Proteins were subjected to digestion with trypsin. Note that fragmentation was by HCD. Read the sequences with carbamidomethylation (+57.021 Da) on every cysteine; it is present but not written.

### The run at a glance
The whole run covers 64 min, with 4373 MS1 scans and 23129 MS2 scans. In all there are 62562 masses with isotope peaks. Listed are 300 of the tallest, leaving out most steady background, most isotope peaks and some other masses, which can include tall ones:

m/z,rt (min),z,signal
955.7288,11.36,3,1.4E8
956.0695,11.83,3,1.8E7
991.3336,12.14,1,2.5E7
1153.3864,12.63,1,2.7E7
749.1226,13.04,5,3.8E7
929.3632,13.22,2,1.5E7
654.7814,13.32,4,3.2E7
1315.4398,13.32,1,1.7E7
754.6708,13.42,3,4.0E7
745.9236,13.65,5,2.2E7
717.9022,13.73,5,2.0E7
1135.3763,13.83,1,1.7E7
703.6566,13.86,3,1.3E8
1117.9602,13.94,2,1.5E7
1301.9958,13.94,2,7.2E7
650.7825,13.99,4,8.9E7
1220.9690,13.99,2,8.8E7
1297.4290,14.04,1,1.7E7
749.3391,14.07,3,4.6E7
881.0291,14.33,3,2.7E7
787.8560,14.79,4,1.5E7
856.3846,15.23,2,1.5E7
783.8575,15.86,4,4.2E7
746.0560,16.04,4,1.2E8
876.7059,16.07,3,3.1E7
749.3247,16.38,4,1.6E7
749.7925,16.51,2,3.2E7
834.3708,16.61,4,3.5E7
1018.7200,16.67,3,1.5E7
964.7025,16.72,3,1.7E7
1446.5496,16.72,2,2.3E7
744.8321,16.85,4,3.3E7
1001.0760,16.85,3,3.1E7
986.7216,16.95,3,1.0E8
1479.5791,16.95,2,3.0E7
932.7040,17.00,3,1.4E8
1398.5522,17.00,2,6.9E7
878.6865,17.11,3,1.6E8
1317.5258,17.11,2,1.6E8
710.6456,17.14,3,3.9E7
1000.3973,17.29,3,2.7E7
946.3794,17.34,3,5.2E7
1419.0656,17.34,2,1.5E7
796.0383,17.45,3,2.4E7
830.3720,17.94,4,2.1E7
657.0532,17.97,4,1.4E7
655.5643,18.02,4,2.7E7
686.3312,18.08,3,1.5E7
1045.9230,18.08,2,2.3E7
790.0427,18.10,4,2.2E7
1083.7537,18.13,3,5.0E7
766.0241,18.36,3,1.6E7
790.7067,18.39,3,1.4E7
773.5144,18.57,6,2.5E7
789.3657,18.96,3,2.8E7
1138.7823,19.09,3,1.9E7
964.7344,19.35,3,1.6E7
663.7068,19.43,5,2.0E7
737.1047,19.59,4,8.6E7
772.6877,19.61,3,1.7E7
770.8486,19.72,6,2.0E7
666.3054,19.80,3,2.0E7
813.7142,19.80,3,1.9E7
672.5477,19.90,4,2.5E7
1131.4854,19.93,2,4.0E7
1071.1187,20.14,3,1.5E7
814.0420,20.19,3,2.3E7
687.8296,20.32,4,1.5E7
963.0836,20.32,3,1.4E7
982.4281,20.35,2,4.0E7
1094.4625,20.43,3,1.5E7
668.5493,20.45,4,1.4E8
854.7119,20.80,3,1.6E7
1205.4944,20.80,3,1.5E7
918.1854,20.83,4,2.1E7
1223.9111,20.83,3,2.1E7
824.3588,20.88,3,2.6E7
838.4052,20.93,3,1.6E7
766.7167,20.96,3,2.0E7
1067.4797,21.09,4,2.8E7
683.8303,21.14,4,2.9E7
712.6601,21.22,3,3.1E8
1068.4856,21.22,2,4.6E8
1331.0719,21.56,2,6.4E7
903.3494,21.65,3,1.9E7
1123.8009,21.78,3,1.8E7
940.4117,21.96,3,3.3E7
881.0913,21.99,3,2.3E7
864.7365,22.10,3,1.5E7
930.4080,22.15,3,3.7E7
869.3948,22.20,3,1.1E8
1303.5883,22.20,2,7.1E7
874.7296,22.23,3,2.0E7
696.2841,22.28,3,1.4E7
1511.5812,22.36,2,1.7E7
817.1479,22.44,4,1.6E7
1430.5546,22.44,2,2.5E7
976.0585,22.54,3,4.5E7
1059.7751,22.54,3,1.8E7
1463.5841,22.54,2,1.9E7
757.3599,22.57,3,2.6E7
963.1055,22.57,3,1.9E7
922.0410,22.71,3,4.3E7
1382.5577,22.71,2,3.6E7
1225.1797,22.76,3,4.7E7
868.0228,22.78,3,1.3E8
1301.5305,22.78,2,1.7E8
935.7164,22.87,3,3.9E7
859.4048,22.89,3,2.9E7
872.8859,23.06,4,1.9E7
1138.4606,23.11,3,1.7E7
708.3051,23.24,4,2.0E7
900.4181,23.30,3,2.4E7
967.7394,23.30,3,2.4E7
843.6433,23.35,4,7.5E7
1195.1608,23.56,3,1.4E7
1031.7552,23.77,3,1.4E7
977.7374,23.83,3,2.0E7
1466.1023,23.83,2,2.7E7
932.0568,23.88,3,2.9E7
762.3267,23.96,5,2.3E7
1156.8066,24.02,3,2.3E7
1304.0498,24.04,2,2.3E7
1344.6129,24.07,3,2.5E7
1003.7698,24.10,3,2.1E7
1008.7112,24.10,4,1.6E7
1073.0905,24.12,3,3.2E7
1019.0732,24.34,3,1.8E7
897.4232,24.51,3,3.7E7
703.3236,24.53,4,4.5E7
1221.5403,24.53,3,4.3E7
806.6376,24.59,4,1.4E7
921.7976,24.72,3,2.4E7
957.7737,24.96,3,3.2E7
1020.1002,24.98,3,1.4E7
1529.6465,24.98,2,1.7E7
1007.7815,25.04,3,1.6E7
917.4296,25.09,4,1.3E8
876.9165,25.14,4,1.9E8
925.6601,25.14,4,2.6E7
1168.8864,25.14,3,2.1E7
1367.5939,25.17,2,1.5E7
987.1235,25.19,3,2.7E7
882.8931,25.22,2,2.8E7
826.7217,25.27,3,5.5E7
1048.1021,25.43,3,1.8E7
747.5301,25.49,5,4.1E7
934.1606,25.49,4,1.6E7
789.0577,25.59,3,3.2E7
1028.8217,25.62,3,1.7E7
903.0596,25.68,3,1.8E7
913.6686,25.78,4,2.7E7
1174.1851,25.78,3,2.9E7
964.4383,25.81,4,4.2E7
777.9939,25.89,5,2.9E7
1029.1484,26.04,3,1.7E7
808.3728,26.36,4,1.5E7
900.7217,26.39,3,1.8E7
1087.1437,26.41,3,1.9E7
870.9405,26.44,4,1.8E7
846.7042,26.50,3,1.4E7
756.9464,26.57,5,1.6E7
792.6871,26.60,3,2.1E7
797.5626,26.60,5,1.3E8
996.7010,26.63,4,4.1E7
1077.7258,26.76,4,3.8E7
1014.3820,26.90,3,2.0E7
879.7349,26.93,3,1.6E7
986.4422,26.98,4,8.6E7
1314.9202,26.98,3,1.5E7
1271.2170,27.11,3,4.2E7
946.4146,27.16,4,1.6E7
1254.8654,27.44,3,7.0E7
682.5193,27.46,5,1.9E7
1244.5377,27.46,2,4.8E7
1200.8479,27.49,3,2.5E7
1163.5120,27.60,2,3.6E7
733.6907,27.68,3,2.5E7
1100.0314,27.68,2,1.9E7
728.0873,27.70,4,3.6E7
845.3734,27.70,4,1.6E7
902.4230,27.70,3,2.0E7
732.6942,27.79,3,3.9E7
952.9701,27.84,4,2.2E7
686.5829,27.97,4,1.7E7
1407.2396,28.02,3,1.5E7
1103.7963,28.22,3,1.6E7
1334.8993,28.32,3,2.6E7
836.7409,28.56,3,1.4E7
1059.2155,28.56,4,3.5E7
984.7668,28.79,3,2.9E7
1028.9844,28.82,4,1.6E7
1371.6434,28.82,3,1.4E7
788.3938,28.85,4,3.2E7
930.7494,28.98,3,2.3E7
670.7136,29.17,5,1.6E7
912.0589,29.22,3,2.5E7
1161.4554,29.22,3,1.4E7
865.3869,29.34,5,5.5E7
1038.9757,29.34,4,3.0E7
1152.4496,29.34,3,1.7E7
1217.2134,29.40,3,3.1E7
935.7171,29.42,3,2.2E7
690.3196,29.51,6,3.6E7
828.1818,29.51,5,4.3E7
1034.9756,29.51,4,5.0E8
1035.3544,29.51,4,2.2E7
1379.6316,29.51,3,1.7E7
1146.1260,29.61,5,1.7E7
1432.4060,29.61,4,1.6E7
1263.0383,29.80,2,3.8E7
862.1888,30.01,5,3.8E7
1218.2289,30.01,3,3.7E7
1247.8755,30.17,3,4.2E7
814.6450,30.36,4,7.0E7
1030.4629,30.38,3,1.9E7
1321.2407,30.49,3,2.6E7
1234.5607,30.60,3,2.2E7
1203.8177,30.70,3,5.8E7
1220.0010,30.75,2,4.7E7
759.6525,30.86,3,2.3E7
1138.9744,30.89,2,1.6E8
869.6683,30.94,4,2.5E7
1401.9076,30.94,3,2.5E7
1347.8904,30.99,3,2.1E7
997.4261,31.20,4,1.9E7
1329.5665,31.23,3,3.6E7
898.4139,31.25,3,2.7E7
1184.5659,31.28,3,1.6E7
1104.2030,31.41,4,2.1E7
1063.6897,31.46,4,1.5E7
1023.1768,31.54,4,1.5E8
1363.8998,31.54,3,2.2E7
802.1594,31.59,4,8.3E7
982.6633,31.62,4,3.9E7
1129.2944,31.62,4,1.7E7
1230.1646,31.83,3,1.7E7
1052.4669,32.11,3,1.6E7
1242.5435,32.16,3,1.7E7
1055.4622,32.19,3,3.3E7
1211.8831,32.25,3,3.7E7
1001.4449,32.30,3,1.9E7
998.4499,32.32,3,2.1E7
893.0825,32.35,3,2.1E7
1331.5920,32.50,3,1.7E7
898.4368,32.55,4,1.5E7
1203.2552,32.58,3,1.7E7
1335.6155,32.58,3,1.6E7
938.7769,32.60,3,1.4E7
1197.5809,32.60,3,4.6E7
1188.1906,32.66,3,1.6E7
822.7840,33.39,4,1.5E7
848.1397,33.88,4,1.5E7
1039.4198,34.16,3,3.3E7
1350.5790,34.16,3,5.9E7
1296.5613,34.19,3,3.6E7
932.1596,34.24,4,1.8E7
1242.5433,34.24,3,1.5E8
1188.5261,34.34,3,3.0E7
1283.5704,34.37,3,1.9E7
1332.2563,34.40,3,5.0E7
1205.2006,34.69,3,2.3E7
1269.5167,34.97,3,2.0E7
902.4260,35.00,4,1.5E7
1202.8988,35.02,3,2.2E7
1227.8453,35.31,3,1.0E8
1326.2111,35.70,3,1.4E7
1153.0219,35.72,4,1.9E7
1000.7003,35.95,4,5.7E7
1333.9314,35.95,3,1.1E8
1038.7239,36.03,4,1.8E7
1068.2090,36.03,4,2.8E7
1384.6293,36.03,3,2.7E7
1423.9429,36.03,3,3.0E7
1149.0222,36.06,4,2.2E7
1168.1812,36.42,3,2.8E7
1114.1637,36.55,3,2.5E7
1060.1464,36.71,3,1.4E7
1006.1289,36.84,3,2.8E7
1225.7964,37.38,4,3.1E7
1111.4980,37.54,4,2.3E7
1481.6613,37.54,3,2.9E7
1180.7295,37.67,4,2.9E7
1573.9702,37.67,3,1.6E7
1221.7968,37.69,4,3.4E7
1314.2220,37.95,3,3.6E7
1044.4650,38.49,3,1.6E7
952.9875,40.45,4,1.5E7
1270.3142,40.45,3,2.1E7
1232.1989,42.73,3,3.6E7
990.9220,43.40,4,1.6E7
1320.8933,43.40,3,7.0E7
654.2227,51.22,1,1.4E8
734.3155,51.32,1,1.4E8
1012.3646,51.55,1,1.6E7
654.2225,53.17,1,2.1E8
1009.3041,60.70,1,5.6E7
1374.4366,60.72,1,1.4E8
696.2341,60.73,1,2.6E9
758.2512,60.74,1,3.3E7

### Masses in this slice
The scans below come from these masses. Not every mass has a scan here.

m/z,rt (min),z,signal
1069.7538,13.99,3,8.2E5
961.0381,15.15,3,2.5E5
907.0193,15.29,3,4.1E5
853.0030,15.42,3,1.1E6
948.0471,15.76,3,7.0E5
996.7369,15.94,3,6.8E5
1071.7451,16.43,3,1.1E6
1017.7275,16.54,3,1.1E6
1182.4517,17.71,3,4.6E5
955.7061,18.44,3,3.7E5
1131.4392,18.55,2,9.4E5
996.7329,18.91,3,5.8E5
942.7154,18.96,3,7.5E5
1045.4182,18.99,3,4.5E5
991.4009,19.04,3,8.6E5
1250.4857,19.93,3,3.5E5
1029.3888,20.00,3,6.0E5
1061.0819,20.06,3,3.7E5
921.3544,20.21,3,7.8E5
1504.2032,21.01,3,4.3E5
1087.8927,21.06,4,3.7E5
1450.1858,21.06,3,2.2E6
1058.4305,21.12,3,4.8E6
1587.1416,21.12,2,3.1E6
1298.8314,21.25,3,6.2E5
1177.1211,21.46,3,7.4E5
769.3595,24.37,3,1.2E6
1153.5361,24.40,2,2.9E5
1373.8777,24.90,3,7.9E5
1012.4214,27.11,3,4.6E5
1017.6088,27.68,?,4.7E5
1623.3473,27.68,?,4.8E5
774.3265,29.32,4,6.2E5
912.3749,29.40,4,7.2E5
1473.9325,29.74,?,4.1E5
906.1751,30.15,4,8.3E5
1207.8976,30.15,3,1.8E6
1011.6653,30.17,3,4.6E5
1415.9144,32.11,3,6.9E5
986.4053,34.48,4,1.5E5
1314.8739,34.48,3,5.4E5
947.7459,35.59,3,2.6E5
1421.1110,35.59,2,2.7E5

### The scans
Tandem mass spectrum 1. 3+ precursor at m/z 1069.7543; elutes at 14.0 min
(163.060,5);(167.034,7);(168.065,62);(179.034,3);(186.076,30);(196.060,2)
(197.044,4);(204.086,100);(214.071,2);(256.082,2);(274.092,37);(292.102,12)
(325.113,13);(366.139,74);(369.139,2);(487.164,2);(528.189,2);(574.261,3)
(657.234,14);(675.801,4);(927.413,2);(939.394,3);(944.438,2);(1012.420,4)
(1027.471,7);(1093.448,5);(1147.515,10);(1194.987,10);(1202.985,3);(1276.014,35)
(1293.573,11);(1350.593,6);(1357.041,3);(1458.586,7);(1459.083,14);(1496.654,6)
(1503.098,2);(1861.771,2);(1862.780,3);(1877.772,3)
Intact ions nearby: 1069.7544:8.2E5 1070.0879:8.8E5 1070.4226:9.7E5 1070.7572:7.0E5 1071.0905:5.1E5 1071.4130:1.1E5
Matched peaks: none
Peptide: unknown

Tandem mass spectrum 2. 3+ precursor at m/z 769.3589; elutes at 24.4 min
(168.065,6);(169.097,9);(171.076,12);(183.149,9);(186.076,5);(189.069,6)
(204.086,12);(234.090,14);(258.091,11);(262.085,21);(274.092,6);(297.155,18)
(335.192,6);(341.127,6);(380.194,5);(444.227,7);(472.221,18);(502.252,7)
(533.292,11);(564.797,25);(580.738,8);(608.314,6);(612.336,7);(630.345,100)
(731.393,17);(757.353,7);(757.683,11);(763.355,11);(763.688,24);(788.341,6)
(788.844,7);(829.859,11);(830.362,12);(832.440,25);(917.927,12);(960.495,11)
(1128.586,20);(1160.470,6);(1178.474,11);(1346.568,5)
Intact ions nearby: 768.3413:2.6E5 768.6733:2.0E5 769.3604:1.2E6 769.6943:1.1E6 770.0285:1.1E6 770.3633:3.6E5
Matched peaks: 169.10: int. PA | 234.09: a2 | 258.09: int. PC | 262.09: b2 | 297.16: int. PAQ | 335.19: y3 | 341.13: b3-H2O | 444.23: a4 | 472.22: b4 | 533.29: y5 | 564.80: y11²⁺ | 608.31: y12²⁺ | 612.34: y6-H2O | 630.35: y6 | 731.39: y7 | 763.36: precursor-H2O³⁺ | 763.69: precursor-NH3³⁺ | 832.44: y8 | 917.93: y18²⁺ | 960.50: y9 | 1128.59: y11 | 1160.47: b11-H2O | 1178.47: b11 | 1346.57: b13
Peptide: CTPLPCSTSSSPAQTTPPTTSK, strong

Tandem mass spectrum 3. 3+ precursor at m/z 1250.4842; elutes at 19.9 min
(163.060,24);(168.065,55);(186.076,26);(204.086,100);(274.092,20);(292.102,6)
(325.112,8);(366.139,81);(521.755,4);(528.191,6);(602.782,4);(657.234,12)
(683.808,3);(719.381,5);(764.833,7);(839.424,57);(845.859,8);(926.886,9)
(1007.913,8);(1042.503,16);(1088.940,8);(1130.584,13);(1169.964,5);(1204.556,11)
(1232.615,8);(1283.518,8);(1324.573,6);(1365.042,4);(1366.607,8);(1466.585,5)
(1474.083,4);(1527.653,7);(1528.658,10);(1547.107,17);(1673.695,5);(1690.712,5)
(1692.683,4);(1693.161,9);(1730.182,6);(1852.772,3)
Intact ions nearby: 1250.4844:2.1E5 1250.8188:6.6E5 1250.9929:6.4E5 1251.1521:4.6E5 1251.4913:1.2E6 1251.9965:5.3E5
Matched peaks: none
Peptide: unassigned

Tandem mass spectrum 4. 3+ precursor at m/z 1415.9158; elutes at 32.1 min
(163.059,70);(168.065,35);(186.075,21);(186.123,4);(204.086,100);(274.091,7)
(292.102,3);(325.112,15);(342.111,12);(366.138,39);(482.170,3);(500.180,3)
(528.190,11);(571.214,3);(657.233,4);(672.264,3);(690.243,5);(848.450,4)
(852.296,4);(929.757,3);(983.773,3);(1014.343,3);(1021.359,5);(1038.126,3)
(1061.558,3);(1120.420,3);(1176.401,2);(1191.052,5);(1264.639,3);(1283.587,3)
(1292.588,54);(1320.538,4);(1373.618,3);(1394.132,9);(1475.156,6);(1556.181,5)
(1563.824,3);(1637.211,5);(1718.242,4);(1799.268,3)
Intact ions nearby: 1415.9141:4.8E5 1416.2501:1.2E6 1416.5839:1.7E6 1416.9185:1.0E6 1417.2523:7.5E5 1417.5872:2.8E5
Matched peaks: 168.07: oxonium HexNAc-2H2O | 186.08: oxonium HexNAc-H2O | 186.12: int. GK | 204.09: oxonium HexNAc | 342.11: y2 | 366.14: oxonium HexHexNAc | 482.17: y4-H2O | 500.18: y4 | 528.19: oxonium Hex2HexNAc | 571.21: y5 | 672.26: y6 | 848.45: b8 | 929.76: Y2³⁺ | 983.77: Y3³⁺ | 1021.36: y9 | 1061.56: b10 | 1120.42: y10 | 1191.05: Y0²⁺ | 1292.59: Y1²⁺ | 1320.54: y12 | 1394.13: Y2²⁺ | 1475.16: Y3²⁺ | 1556.18: Y4²⁺ | 1637.21: Y5²⁺
Peptide: STGKPTLYNVSLVM(+15.99)SDTAGTCY, glycosylated (about 1865 Da of glycan, composition uncertain), strong

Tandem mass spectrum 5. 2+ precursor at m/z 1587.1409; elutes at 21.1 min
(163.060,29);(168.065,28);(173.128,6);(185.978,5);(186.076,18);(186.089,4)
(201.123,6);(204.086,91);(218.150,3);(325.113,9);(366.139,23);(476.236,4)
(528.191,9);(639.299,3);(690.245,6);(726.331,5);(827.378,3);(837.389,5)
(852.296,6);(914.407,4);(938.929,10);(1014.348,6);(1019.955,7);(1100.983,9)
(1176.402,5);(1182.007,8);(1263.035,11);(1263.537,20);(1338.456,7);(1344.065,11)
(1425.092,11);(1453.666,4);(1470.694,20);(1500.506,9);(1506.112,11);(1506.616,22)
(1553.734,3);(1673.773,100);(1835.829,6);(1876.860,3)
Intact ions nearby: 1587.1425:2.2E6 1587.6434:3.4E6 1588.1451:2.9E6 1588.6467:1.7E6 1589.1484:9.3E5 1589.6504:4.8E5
Matched peaks: 168.07: oxonium HexNAc-2H2O | 173.13: a2 | 186.08: oxonium HexNAc-H2O | 201.12: b2 | 204.09: oxonium HexNAc | 218.15: y2 | 366.14: oxonium HexHexNAc | 476.24: y4 | 528.19: oxonium Hex2HexNAc | 639.30: y5 | 726.33: y6 | 827.38: y7 | 837.39: Y1²⁺ | 914.41: y8 | 938.93: Y2²⁺ | 1019.96: Y3²⁺ | 1100.98: Y4²⁺ | 1182.01: Y5²⁺ | 1470.69: Y0 | 1673.77: Y1 | 1876.86: Y2
Peptide: TVLEN(+1702.58)STSYEEAK, strong

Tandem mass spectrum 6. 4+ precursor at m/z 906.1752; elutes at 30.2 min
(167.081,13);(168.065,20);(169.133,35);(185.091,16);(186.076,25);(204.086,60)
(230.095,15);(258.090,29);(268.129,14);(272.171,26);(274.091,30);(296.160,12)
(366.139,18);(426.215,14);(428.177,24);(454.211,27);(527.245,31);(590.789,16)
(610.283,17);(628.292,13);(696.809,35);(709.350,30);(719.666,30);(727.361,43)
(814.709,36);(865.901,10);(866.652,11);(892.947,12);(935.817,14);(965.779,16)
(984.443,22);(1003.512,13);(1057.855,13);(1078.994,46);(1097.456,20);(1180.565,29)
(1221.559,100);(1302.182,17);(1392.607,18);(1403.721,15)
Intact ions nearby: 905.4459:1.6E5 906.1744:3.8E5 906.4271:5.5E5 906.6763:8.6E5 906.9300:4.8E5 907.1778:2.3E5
Matched peaks: 167.08: b2-H2O | 185.09: b2 | 230.10: int. PC-CO | 258.09: int. PC | 272.17: y2 | 296.16: int. TPP | 428.18: b4 | 454.21: int. VPCP | 527.25: b5 | 610.28: b6-H2O | 628.29: b6 | 696.81: y12²⁺ | 709.35: b7-H2O | 719.67: y20³⁺ | 727.36: b7 | 814.71: y23³⁺ | 965.78: y27³⁺ | 984.44: b9 | 1078.99: y20²⁺ | 1097.46: y9 | 1180.57: b11 | 1221.56: y23²⁺ | 1392.61: y12
Peptide: PSQDVTVPCPVPSTPPTPSPSTPPTPSPSCCHPR, strong

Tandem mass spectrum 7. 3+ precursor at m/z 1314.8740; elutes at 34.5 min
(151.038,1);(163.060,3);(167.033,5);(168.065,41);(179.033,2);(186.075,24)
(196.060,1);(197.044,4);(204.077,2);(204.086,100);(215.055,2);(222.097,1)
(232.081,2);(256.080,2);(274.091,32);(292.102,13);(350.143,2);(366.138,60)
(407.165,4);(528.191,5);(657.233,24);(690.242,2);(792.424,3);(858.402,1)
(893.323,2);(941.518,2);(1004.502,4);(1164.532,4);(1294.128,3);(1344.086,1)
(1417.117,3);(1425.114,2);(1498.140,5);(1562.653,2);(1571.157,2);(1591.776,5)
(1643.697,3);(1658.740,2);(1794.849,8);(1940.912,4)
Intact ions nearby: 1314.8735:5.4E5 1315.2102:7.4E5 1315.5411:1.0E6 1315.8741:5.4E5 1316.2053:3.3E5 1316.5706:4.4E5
Matched peaks: 168.07: oxonium HexNAc-2H2O | 186.08: oxonium HexNAc-H2O | 204.09: oxonium HexNAc | 274.09: oxonium NeuAc-H2O | 292.10: oxonium NeuAc | 366.14: oxonium HexHexNAc | 528.19: oxonium Hex2HexNAc | 657.23: oxonium HexHexNAcNeuAc | 792.42: y7 | 1004.50: y9 | 1164.53: y10 | 1591.78: Y0 | 1794.85: Y1 | 1940.91: Y1+Fuc
Peptide: N(+2350.83)LTVCPDGALFEQK, strong

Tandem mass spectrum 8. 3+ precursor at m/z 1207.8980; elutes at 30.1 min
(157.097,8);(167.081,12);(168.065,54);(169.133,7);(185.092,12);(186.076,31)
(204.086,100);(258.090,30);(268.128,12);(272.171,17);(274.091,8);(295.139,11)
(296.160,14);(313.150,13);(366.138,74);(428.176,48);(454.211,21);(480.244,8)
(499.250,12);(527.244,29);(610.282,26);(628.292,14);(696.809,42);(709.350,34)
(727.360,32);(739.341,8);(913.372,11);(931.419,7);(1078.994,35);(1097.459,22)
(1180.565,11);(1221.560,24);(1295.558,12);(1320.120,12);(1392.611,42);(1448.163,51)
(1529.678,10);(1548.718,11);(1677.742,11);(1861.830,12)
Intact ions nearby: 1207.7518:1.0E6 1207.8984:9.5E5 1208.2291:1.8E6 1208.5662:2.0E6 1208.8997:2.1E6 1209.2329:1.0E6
Same neutral mass as scan 6, at another charge and at about the same time. The peaks in common include scan 6's b7, b11, y2, y9, y12, y12²⁺, y20²⁺ and y23²⁺.
Matched peaks: 157.10: a2 | 167.08: b2-H2O | 185.09: b2 | 258.09: int. PC | 272.17: y2 | 295.14: b3-H2O | 296.16: int. TPP | 313.15: b3 | 428.18: b4 | 454.21: int. VPCP | 480.24: int. PSTPP | 499.25: a5 | 527.24: b5 | 610.28: b6-H2O | 628.29: b6 | 696.81: y12²⁺ | 709.35: b7-H2O | 727.36: b7 | 913.37: y7 | 931.42: y17²⁺ | 1078.99: y20²⁺ | 1097.46: y9 | 1180.57: b11 | 1221.56: y23²⁺ | 1295.56: y11 | 1392.61: y12 | 1448.16: y27²⁺ | 1677.74: y15 | 1861.83: y17
Peptide: PSQDVTVPCPVPSTPPTPSPSTPPTPSPSCCHPR, strong

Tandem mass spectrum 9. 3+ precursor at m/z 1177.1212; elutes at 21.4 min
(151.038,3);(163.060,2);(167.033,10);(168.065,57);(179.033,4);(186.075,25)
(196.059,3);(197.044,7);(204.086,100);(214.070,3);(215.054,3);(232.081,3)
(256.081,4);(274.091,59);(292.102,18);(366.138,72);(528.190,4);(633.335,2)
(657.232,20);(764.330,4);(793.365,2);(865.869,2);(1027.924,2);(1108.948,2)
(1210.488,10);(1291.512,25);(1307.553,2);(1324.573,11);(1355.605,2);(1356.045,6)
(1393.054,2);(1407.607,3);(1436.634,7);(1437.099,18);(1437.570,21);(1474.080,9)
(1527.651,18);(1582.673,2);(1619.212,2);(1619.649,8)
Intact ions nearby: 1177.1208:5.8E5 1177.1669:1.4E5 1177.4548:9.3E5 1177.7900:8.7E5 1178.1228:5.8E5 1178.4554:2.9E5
Matched peaks: none
Peptide: unknown

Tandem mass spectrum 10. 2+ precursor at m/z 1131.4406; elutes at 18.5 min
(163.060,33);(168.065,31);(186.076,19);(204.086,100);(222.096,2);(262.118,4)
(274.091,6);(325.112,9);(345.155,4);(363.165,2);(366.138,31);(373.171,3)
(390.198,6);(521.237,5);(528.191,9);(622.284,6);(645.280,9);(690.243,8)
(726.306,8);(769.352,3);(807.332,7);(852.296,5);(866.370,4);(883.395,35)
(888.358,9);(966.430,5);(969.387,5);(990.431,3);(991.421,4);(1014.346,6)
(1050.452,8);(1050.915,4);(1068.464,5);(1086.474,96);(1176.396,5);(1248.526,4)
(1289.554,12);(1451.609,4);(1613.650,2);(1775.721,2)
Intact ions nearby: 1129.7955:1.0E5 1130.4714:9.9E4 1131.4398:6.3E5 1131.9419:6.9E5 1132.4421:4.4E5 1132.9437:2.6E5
Matched peaks: 168.07: oxonium HexNAc-2H2O | 186.08: oxonium HexNAc-H2O | 204.09: oxonium HexNAc | 262.12: b2 | 345.16: b3-H2O | 363.17: b3 | 366.14: oxonium HexHexNAc | 373.17: y3-NH3 | 390.20: y3 | 521.24: y4 | 528.19: oxonium Hex2HexNAc | 622.28: y5 | 645.28: Y2²⁺ | 726.31: Y3²⁺ | 769.35: y6 | 807.33: Y4²⁺ | 883.40: Y0 | 888.36: Y5²⁺ | 1086.47: Y1 | 1289.55: Y2 | 1451.61: Y3 | 1613.65: Y4 | 1775.72: Y5
Peptide: NFTMNEK plus an N-glycan near 1378 Da; its composition is open, strong

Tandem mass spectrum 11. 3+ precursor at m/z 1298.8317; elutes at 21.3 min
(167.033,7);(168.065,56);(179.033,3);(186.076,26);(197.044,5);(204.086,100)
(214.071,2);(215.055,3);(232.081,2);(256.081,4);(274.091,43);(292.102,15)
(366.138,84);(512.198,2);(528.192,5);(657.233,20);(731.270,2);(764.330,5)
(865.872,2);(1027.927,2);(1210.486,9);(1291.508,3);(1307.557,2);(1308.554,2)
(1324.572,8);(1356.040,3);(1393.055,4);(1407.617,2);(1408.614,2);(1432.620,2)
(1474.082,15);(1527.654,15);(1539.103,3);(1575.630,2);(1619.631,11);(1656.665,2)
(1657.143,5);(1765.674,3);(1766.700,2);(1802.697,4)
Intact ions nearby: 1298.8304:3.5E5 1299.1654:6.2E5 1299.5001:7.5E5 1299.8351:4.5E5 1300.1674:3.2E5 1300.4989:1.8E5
Matched peaks: none
Peptide: unknown

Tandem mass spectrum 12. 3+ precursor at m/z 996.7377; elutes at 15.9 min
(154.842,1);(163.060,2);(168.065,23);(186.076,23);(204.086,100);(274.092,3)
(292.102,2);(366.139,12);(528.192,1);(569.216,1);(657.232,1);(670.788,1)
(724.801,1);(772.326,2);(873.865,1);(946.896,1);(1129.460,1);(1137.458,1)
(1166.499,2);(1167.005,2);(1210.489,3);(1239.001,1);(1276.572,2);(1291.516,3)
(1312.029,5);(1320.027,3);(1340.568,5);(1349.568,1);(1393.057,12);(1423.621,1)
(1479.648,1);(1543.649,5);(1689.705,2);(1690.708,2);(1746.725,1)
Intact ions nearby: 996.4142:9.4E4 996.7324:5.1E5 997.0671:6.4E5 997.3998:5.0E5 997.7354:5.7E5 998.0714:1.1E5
Matched peaks: none
Peptide: unknown

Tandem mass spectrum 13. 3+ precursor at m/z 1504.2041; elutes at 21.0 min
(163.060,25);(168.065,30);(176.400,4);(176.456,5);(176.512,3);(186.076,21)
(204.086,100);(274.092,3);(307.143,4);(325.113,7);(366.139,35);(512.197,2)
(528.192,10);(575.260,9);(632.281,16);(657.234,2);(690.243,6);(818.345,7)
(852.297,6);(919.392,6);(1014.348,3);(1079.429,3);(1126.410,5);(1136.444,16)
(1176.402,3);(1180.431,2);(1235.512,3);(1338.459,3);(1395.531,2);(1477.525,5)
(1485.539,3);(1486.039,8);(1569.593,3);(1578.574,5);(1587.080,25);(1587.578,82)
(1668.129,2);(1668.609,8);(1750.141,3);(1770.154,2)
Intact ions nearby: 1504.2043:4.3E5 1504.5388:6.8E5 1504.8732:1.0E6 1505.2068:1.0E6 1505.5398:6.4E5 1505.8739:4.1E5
Matched peaks: 168.07: oxonium HexNAc-2H2O | 186.08: oxonium HexNAc-H2O | 204.09: oxonium HexNAc | 307.14: y2 | 366.14: oxonium HexHexNAc | 528.19: oxonium Hex2HexNAc | 575.26: y5 | 632.28: y6 | 818.35: y8 | 919.39: y9 | 1079.43: y10 | 1126.41: b10 | 1136.44: y11 | 1235.51: y12 | 1395.53: y13 | 1485.54: Y0²⁺ | 1486.04: Y0²⁺ M+1 | 1569.59: y15 | 1587.08: Y1²⁺ | 1587.58: Y1²⁺ M+1
Peptide: NANGSYTCEECDSSCVGCTGEGPGNCK carrying about 1541 Da of N-glycan of unsettled composition, strong

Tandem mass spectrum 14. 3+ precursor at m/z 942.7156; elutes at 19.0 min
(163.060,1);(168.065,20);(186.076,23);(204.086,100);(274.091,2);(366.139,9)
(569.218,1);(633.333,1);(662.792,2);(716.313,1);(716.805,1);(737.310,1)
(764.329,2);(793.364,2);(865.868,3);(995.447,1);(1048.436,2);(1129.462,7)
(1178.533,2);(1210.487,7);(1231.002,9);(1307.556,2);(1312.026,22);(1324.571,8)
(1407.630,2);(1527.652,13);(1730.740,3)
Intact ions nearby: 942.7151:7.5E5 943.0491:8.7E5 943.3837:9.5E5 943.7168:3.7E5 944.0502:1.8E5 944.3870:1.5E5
Matched peaks: 168.07: oxonium HexNAc-2H2O | 186.08: oxonium HexNAc-H2O | 204.09: oxonium HexNAc | 366.14: oxonium HexHexNAc | 633.33: y5 | 662.79: Y0²⁺ | 764.33: Y1²⁺ | 793.36: y6 | 865.87: Y2²⁺ | 995.45: y8 | 1324.57: Y0 | 1527.65: Y1 | 1730.74: Y2
Peptide: N(+1501.56)GSAAMCHFTTK, strong

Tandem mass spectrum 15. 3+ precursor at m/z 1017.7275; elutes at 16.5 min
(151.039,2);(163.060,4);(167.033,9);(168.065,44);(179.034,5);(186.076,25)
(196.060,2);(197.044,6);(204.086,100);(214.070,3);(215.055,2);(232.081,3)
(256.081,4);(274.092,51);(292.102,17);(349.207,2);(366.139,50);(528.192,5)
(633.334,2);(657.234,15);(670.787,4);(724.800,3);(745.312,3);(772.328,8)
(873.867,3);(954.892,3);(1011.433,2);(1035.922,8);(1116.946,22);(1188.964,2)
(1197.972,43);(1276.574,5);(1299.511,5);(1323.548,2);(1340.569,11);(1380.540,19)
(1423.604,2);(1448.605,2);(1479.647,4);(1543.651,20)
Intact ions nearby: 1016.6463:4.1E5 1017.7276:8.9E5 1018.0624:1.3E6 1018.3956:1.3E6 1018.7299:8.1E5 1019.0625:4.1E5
Matched peaks: 168.07: oxonium HexNAc-2H2O | 186.08: oxonium HexNAc-H2O | 204.09: oxonium HexNAc | 274.09: oxonium NeuAc-H2O | 292.10: oxonium NeuAc | 349.21: y3 | 366.14: oxonium HexHexNAc | 528.19: oxonium Hex2HexNAc | 633.33: y5 | 657.23: oxonium HexHexNAcNeuAc | 670.79: Y0²⁺ | 772.33: Y1²⁺ | 873.87: Y2²⁺ | 954.89: Y3²⁺ | 1011.43: y8 | 1035.92: Y4²⁺ | 1116.95: Y5²⁺ | 1340.57: Y0 | 1543.65: Y1
Peptide: N(+1710.60)GSAAM(+15.99)CHFTTK, strong

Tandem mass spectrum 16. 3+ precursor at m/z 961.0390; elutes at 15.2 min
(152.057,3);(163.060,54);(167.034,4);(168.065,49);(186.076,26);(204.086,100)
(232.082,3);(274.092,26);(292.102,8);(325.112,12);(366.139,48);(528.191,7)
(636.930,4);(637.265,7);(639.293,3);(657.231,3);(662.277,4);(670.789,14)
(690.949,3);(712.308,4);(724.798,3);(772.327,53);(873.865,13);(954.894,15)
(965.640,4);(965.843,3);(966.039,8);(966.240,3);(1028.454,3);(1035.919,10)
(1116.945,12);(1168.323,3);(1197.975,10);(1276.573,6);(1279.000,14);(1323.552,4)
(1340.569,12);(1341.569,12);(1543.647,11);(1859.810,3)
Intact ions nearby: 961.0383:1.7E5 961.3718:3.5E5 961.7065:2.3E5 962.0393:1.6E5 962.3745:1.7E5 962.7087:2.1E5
Matched peaks: none
Peptide: unknown

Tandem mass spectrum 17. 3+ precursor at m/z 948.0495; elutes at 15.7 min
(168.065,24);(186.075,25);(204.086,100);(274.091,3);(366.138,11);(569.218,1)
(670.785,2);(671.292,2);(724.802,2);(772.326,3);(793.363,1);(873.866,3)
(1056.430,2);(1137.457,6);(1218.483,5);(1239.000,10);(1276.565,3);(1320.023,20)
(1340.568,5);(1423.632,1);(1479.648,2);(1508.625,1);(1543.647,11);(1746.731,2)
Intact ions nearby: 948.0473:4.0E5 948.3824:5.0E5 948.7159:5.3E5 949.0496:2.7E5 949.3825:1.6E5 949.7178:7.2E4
Matched peaks: none
Peptide: no confident match

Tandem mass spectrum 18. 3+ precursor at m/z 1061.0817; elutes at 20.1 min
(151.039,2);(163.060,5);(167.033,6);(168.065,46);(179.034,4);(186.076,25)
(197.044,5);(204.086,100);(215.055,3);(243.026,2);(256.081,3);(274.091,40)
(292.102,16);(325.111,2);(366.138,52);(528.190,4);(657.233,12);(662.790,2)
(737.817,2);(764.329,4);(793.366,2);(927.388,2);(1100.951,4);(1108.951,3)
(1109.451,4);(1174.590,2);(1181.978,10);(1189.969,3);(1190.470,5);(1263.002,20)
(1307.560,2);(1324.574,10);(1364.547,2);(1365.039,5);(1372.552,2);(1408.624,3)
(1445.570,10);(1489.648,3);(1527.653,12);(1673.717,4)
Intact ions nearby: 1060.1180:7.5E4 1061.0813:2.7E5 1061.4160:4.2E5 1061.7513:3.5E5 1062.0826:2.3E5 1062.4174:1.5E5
Matched peaks: none
Peptide: no confident match

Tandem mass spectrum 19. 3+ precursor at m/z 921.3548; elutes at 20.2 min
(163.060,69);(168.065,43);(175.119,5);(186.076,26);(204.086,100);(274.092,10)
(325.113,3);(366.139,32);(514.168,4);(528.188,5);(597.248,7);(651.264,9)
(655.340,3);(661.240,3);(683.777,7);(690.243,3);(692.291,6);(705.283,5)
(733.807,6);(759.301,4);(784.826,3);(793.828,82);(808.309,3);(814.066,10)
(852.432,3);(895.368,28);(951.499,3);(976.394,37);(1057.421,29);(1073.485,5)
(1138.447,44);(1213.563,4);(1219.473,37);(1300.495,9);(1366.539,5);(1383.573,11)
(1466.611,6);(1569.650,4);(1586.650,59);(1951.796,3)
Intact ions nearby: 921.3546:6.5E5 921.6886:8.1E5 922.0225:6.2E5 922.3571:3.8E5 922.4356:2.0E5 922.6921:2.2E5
Matched peaks: 168.07: oxonium HexNAc-2H2O | 175.12: y1 | 186.08: oxonium HexNAc-H2O | 204.09: oxonium HexNAc | 366.14: oxonium HexHexNAc | 514.17: b4 | 528.19: oxonium Hex2HexNAc | 597.25: Y2³⁺ | 651.26: Y3³⁺ | 661.24: b5 | 692.29: Y0²⁺ | 705.28: Y4³⁺ | 759.30: Y5³⁺ | 793.83: Y1²⁺ | 808.31: b6 | 895.37: Y2²⁺ | 976.39: Y3²⁺ | 1057.42: Y4²⁺ | 1138.45: Y5²⁺ | 1383.57: Y0 | 1586.65: Y1 | 1951.80: Y3
Peptide: SECHFFNGTER with an N-glycan of about 1378 Da, composition not settled, strong

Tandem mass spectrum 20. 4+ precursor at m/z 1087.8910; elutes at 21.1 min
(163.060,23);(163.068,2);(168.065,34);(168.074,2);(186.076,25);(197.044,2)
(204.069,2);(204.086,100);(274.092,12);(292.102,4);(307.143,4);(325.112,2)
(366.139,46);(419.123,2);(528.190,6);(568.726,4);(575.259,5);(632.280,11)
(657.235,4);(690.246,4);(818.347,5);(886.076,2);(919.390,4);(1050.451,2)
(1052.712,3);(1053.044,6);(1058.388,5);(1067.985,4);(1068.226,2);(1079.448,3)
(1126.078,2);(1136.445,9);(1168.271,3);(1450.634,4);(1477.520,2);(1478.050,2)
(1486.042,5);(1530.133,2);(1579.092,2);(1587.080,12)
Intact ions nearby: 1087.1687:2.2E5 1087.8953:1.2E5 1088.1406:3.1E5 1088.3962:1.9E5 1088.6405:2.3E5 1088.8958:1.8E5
Matched peaks: 168.07: oxonium HexNAc-2H2O | 168.07: b2-H2O | 186.08: oxonium HexNAc-H2O | 204.09: oxonium HexNAc | 307.14: y2 | 366.14: oxonium HexHexNAc | 419.12: int. CEE | 528.19: oxonium Hex2HexNAc | 568.73: y11²⁺ | 575.26: y5 | 632.28: y6 | 818.35: y8 | 919.39: y9 | 1058.39: Y1³⁺ | 1126.08: Y2³⁺ | 1136.45: y11 | 1587.08: Y1²⁺
Peptide: NANGSYTCEECDSSCVGCTGEGPGNCK, glycosylated (about 1378 Da of glycan, composition uncertain), strong

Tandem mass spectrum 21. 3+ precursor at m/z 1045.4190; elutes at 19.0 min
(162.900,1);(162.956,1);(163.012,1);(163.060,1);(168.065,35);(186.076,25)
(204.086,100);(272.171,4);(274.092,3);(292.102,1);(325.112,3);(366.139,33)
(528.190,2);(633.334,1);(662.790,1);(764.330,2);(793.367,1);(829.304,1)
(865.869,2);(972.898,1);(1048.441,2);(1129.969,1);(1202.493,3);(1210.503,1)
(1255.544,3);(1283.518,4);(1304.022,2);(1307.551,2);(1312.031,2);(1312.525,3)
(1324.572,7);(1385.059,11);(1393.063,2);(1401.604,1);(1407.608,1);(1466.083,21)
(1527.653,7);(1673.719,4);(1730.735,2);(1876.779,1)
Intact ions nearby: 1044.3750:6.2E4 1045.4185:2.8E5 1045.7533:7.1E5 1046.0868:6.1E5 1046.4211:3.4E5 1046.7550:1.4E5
Matched peaks: 168.07: oxonium HexNAc-2H2O | 186.08: oxonium HexNAc-H2O | 204.09: oxonium HexNAc | 366.14: oxonium HexHexNAc | 528.19: oxonium Hex2HexNAc | 633.33: y5 | 662.79: Y0²⁺ | 764.33: Y1²⁺ | 793.37: y6 | 829.30: b8 | 865.87: Y2²⁺ | 1324.57: Y0 | 1527.65: Y1 | 1673.72: Y1+Fuc | 1730.74: Y2 | 1876.78: Y2+Fuc
Peptide: NGSAAMCHFTTK with an N-glycan of about 1810 Da, composition not settled, strong

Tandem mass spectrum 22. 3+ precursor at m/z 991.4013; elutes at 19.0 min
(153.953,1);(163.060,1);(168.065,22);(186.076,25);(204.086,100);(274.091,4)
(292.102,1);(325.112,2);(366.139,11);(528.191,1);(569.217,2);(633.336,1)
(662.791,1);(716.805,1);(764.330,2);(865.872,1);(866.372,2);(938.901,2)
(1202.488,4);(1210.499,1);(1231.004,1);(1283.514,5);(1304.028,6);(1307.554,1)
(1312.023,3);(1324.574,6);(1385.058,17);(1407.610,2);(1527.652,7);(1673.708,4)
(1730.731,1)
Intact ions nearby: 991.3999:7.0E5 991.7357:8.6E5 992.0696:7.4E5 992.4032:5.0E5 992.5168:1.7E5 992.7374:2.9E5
Matched peaks: none
Peptide: unidentified

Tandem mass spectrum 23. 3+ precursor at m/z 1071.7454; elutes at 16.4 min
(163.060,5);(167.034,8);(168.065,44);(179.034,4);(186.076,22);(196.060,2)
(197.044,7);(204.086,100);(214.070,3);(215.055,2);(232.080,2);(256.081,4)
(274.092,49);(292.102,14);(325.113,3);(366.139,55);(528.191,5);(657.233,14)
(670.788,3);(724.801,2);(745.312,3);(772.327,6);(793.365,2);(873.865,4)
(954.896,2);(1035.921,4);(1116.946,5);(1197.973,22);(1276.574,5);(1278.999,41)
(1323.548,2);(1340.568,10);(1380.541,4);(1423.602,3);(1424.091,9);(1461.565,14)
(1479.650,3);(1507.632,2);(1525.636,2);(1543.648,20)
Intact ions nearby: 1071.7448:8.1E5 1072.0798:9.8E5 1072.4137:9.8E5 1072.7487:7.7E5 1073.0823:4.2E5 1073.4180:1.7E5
Matched peaks: none
Peptide: not identified

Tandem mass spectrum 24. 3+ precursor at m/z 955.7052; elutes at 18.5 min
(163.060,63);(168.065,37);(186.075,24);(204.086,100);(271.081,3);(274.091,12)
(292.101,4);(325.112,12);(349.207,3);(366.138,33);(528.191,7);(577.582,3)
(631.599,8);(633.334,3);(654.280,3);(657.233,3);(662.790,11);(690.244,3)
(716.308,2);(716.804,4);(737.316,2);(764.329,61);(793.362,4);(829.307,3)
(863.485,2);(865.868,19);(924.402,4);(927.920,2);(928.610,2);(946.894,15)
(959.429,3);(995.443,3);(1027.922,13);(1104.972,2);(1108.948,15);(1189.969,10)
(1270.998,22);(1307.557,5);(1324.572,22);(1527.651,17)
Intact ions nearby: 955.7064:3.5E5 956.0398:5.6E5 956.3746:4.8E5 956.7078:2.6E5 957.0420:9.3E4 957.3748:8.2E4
Matched peaks: 168.07: oxonium HexNAc-2H2O | 186.08: oxonium HexNAc-H2O | 204.09: oxonium HexNAc | 349.21: y3 | 366.14: oxonium HexHexNAc | 528.19: oxonium Hex2HexNAc | 577.58: Y2³⁺ | 631.60: Y3³⁺ | 633.33: y5 | 662.79: Y0²⁺ | 764.33: Y1²⁺ | 793.36: y6 | 829.31: b8 | 865.87: Y2²⁺ | 924.40: y7 | 946.89: Y3²⁺ | 995.44: y8 | 1027.92: Y4²⁺ | 1108.95: Y5²⁺ | 1324.57: Y0 | 1527.65: Y1
Peptide: NGSAAMCHFTTK with an N-glycan of about 1541 Da, composition not settled, strong

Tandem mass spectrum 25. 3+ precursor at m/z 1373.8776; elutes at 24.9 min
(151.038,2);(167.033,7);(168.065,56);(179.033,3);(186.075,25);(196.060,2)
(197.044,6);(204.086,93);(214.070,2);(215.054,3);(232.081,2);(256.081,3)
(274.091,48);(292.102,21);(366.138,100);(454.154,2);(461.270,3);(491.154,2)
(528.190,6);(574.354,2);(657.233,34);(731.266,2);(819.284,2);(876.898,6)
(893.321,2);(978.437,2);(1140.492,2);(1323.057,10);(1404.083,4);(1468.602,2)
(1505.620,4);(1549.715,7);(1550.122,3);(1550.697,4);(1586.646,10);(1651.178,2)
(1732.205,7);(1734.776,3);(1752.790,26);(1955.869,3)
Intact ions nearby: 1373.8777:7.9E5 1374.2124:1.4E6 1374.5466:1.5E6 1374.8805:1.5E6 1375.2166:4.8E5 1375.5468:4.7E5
Matched peaks: none
Peptide: unassigned

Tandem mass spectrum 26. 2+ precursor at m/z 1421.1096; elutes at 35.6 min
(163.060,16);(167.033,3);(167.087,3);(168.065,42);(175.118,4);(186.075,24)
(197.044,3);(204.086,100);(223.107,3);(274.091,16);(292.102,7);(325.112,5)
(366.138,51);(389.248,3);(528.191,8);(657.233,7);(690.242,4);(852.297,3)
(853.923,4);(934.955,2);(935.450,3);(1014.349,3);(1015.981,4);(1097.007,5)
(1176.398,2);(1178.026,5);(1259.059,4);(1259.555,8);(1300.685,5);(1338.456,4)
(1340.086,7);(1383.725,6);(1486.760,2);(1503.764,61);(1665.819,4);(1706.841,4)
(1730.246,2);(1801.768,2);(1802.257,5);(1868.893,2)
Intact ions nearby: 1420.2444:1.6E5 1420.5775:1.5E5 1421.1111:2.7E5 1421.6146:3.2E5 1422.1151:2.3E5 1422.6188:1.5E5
Matched peaks: 168.07: oxonium HexNAc-2H2O | 175.12: y1 | 186.08: oxonium HexNAc-H2O | 204.09: oxonium HexNAc | 223.11: a2 | 366.14: oxonium HexHexNAc | 389.25: y3 | 528.19: oxonium Hex2HexNAc | 853.92: Y2²⁺ | 934.96: Y3²⁺ | 935.45: Y3²⁺ M+1 | 1015.98: Y4²⁺ | 1097.01: Y5²⁺ | 1300.69: Y0 | 1503.76: Y1 | 1706.84: Y2 | 1868.89: Y3
Peptide: SYFSSLNLTIR with an N-glycan of about 1541 Da, composition not settled, strong

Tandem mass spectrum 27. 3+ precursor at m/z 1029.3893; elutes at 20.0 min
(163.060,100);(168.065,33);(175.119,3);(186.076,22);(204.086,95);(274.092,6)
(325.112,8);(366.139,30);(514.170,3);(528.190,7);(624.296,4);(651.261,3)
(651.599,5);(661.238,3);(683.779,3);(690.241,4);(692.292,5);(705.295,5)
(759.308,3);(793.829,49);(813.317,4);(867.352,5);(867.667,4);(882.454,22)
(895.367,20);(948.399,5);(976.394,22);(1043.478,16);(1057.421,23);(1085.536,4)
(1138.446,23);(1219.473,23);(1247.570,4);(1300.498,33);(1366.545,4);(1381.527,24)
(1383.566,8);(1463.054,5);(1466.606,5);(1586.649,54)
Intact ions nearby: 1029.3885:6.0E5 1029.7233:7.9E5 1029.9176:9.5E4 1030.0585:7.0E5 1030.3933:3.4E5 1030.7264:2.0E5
Matched peaks: 168.07: oxonium HexNAc-2H2O | 175.12: y1 | 186.08: oxonium HexNAc-H2O | 204.09: oxonium HexNAc | 366.14: oxonium HexHexNAc | 514.17: b4 | 528.19: oxonium Hex2HexNAc | 651.26: Y3³⁺ | 651.60: Y3³⁺ M+1 | 661.24: b5 | 692.29: Y0²⁺ | 705.30: Y4³⁺ | 759.31: Y5³⁺ | 793.83: Y1²⁺ | 895.37: Y2²⁺ | 976.39: Y3²⁺ | 1057.42: Y4²⁺ | 1138.45: Y5²⁺ | 1383.57: Y0 | 1586.65: Y1
Peptide: SECHFFNGTER, glycosylated (about 1703 Da of glycan, composition uncertain), strong

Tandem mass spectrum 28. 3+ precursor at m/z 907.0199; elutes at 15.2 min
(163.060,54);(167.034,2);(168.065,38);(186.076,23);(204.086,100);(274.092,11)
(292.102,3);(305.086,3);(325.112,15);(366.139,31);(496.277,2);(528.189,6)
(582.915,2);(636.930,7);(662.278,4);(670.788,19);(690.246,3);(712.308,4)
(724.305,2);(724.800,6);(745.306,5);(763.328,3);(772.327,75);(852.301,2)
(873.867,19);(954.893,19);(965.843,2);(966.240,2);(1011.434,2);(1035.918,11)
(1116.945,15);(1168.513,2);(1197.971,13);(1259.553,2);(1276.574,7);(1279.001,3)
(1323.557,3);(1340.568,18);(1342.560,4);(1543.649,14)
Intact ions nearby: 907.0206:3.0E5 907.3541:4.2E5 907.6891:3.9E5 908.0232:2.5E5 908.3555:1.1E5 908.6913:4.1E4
Matched peaks: none
Peptide: no reliable match

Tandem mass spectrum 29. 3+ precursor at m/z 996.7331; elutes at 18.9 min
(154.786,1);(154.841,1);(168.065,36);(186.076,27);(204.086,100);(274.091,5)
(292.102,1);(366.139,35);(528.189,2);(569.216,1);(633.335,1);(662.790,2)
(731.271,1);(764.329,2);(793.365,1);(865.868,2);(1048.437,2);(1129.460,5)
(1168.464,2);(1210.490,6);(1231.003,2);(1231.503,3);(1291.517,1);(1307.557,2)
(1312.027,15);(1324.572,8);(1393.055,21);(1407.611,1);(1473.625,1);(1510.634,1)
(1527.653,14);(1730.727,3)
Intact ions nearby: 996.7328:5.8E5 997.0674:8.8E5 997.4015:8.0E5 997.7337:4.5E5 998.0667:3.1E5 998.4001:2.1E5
Matched peaks: none
Peptide: no confident match

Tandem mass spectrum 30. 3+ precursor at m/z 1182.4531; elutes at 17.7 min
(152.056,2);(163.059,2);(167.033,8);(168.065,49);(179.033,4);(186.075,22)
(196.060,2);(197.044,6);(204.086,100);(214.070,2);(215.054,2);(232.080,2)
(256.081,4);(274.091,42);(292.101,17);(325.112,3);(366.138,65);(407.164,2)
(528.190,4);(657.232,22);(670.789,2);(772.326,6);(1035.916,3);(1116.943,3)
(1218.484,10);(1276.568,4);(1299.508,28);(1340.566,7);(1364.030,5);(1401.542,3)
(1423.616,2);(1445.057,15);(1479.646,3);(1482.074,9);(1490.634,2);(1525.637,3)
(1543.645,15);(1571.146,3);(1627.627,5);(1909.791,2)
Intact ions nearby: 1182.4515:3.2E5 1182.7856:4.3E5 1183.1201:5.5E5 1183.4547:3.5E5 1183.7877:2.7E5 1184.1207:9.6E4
Matched peaks: none
Peptide: none found

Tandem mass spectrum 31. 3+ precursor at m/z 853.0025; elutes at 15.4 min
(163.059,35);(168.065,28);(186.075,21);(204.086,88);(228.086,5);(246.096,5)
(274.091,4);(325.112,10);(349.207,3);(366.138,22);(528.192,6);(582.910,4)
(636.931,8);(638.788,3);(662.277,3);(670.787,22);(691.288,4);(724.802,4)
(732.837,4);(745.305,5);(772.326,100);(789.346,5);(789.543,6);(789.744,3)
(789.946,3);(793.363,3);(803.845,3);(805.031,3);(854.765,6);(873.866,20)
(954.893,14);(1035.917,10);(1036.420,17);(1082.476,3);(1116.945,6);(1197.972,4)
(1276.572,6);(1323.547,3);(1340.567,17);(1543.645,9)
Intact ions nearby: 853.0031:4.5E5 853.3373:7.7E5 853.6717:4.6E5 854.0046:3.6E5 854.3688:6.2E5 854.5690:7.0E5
Matched peaks: 168.07: oxonium HexNAc-2H2O | 186.08: oxonium HexNAc-H2O | 204.09: oxonium HexNAc | 349.21: y3 | 366.14: oxonium HexHexNAc | 528.19: oxonium Hex2HexNAc | 582.91: Y2³⁺ | 636.93: Y3³⁺ | 670.79: Y0²⁺ | 772.33: Y1²⁺ | 793.36: y6 | 873.87: Y2²⁺ | 954.89: Y3²⁺ | 1035.92: Y4²⁺ | 1036.42: Y4²⁺ M+1 | 1082.48: y9 | 1116.95: Y5²⁺ | 1340.57: Y0 | 1543.65: Y1
Peptide: N(+1216.42)GSAAM(+15.99)CHFTTK, strong

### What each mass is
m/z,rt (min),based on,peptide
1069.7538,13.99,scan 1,not assigned
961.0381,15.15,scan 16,not assigned
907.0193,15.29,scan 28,not assigned
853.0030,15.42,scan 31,N(+1216.42)GSAAM(+15.99)CHFTTK
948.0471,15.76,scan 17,not assigned
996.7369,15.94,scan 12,not assigned
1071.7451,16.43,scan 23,not assigned
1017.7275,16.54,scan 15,N(+1710.60)GSAAM(+15.99)CHFTTK
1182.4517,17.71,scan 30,not assigned
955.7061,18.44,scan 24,"NGSAAMCHFTTK, glycosylated (about 1541 Da of glycan, composition uncertain)"
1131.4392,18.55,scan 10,"NFTMNEK, glycosylated (about 1378 Da of glycan, composition uncertain)"
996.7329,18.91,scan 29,not assigned
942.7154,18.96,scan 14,N(+1501.56)GSAAMCHFTTK
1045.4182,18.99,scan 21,"NGSAAMCHFTTK, glycosylated (about 1810 Da of glycan, composition uncertain)"
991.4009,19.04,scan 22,not assigned
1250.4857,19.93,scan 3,not assigned
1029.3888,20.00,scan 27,SECHFFNGTER carrying about 1703 Da of N-glycan of unsettled composition
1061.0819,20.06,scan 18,not assigned
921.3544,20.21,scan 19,SECHFFNGTER carrying about 1378 Da of N-glycan of unsettled composition
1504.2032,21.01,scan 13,"NANGSYTCEECDSSCVGCTGEGPGNCK with an N-glycan of about 1541 Da, composition not settled"
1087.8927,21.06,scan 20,"NANGSYTCEECDSSCVGCTGEGPGNCK, glycosylated (about 1378 Da of glycan, composition uncertain)"
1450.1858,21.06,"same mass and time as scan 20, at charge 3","NANGSYTCEECDSSCVGCTGEGPGNCK, glycosylated (about 1378 Da of glycan, composition uncertain)"
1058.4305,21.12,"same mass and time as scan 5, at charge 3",TVLEN(+1702.58)STSYEEAK
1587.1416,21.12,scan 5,TVLEN(+1702.58)STSYEEAK
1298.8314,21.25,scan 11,not assigned
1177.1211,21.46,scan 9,not assigned
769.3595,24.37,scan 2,CTPLPCSTSSSPAQTTPPTTSK
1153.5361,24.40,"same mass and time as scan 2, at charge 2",CTPLPCSTSSSPAQTTPPTTSK
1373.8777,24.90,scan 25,not assigned
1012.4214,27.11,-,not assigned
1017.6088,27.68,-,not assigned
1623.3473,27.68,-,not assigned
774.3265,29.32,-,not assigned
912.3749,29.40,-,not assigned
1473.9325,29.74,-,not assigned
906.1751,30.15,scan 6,PSQDVTVPCPVPSTPPTPSPSTPPTPSPSCCHPR
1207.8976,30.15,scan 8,PSQDVTVPCPVPSTPPTPSPSTPPTPSPSCCHPR
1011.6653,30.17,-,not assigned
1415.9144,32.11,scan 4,STGKPTLYNVSLVM(+15.99)SDTAGTCY carrying about 1865 Da of N-glycan of unsettled composition
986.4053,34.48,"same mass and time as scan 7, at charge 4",N(+2350.83)LTVCPDGALFEQK
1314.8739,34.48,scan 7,N(+2350.83)LTVCPDGALFEQK
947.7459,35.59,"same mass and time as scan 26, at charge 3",SYFSSLNLTIR carrying about 1541 Da of N-glycan of unsettled composition
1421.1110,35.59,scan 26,"SYFSSLNLTIR, glycosylated (about 1541 Da of glycan, composition uncertain)"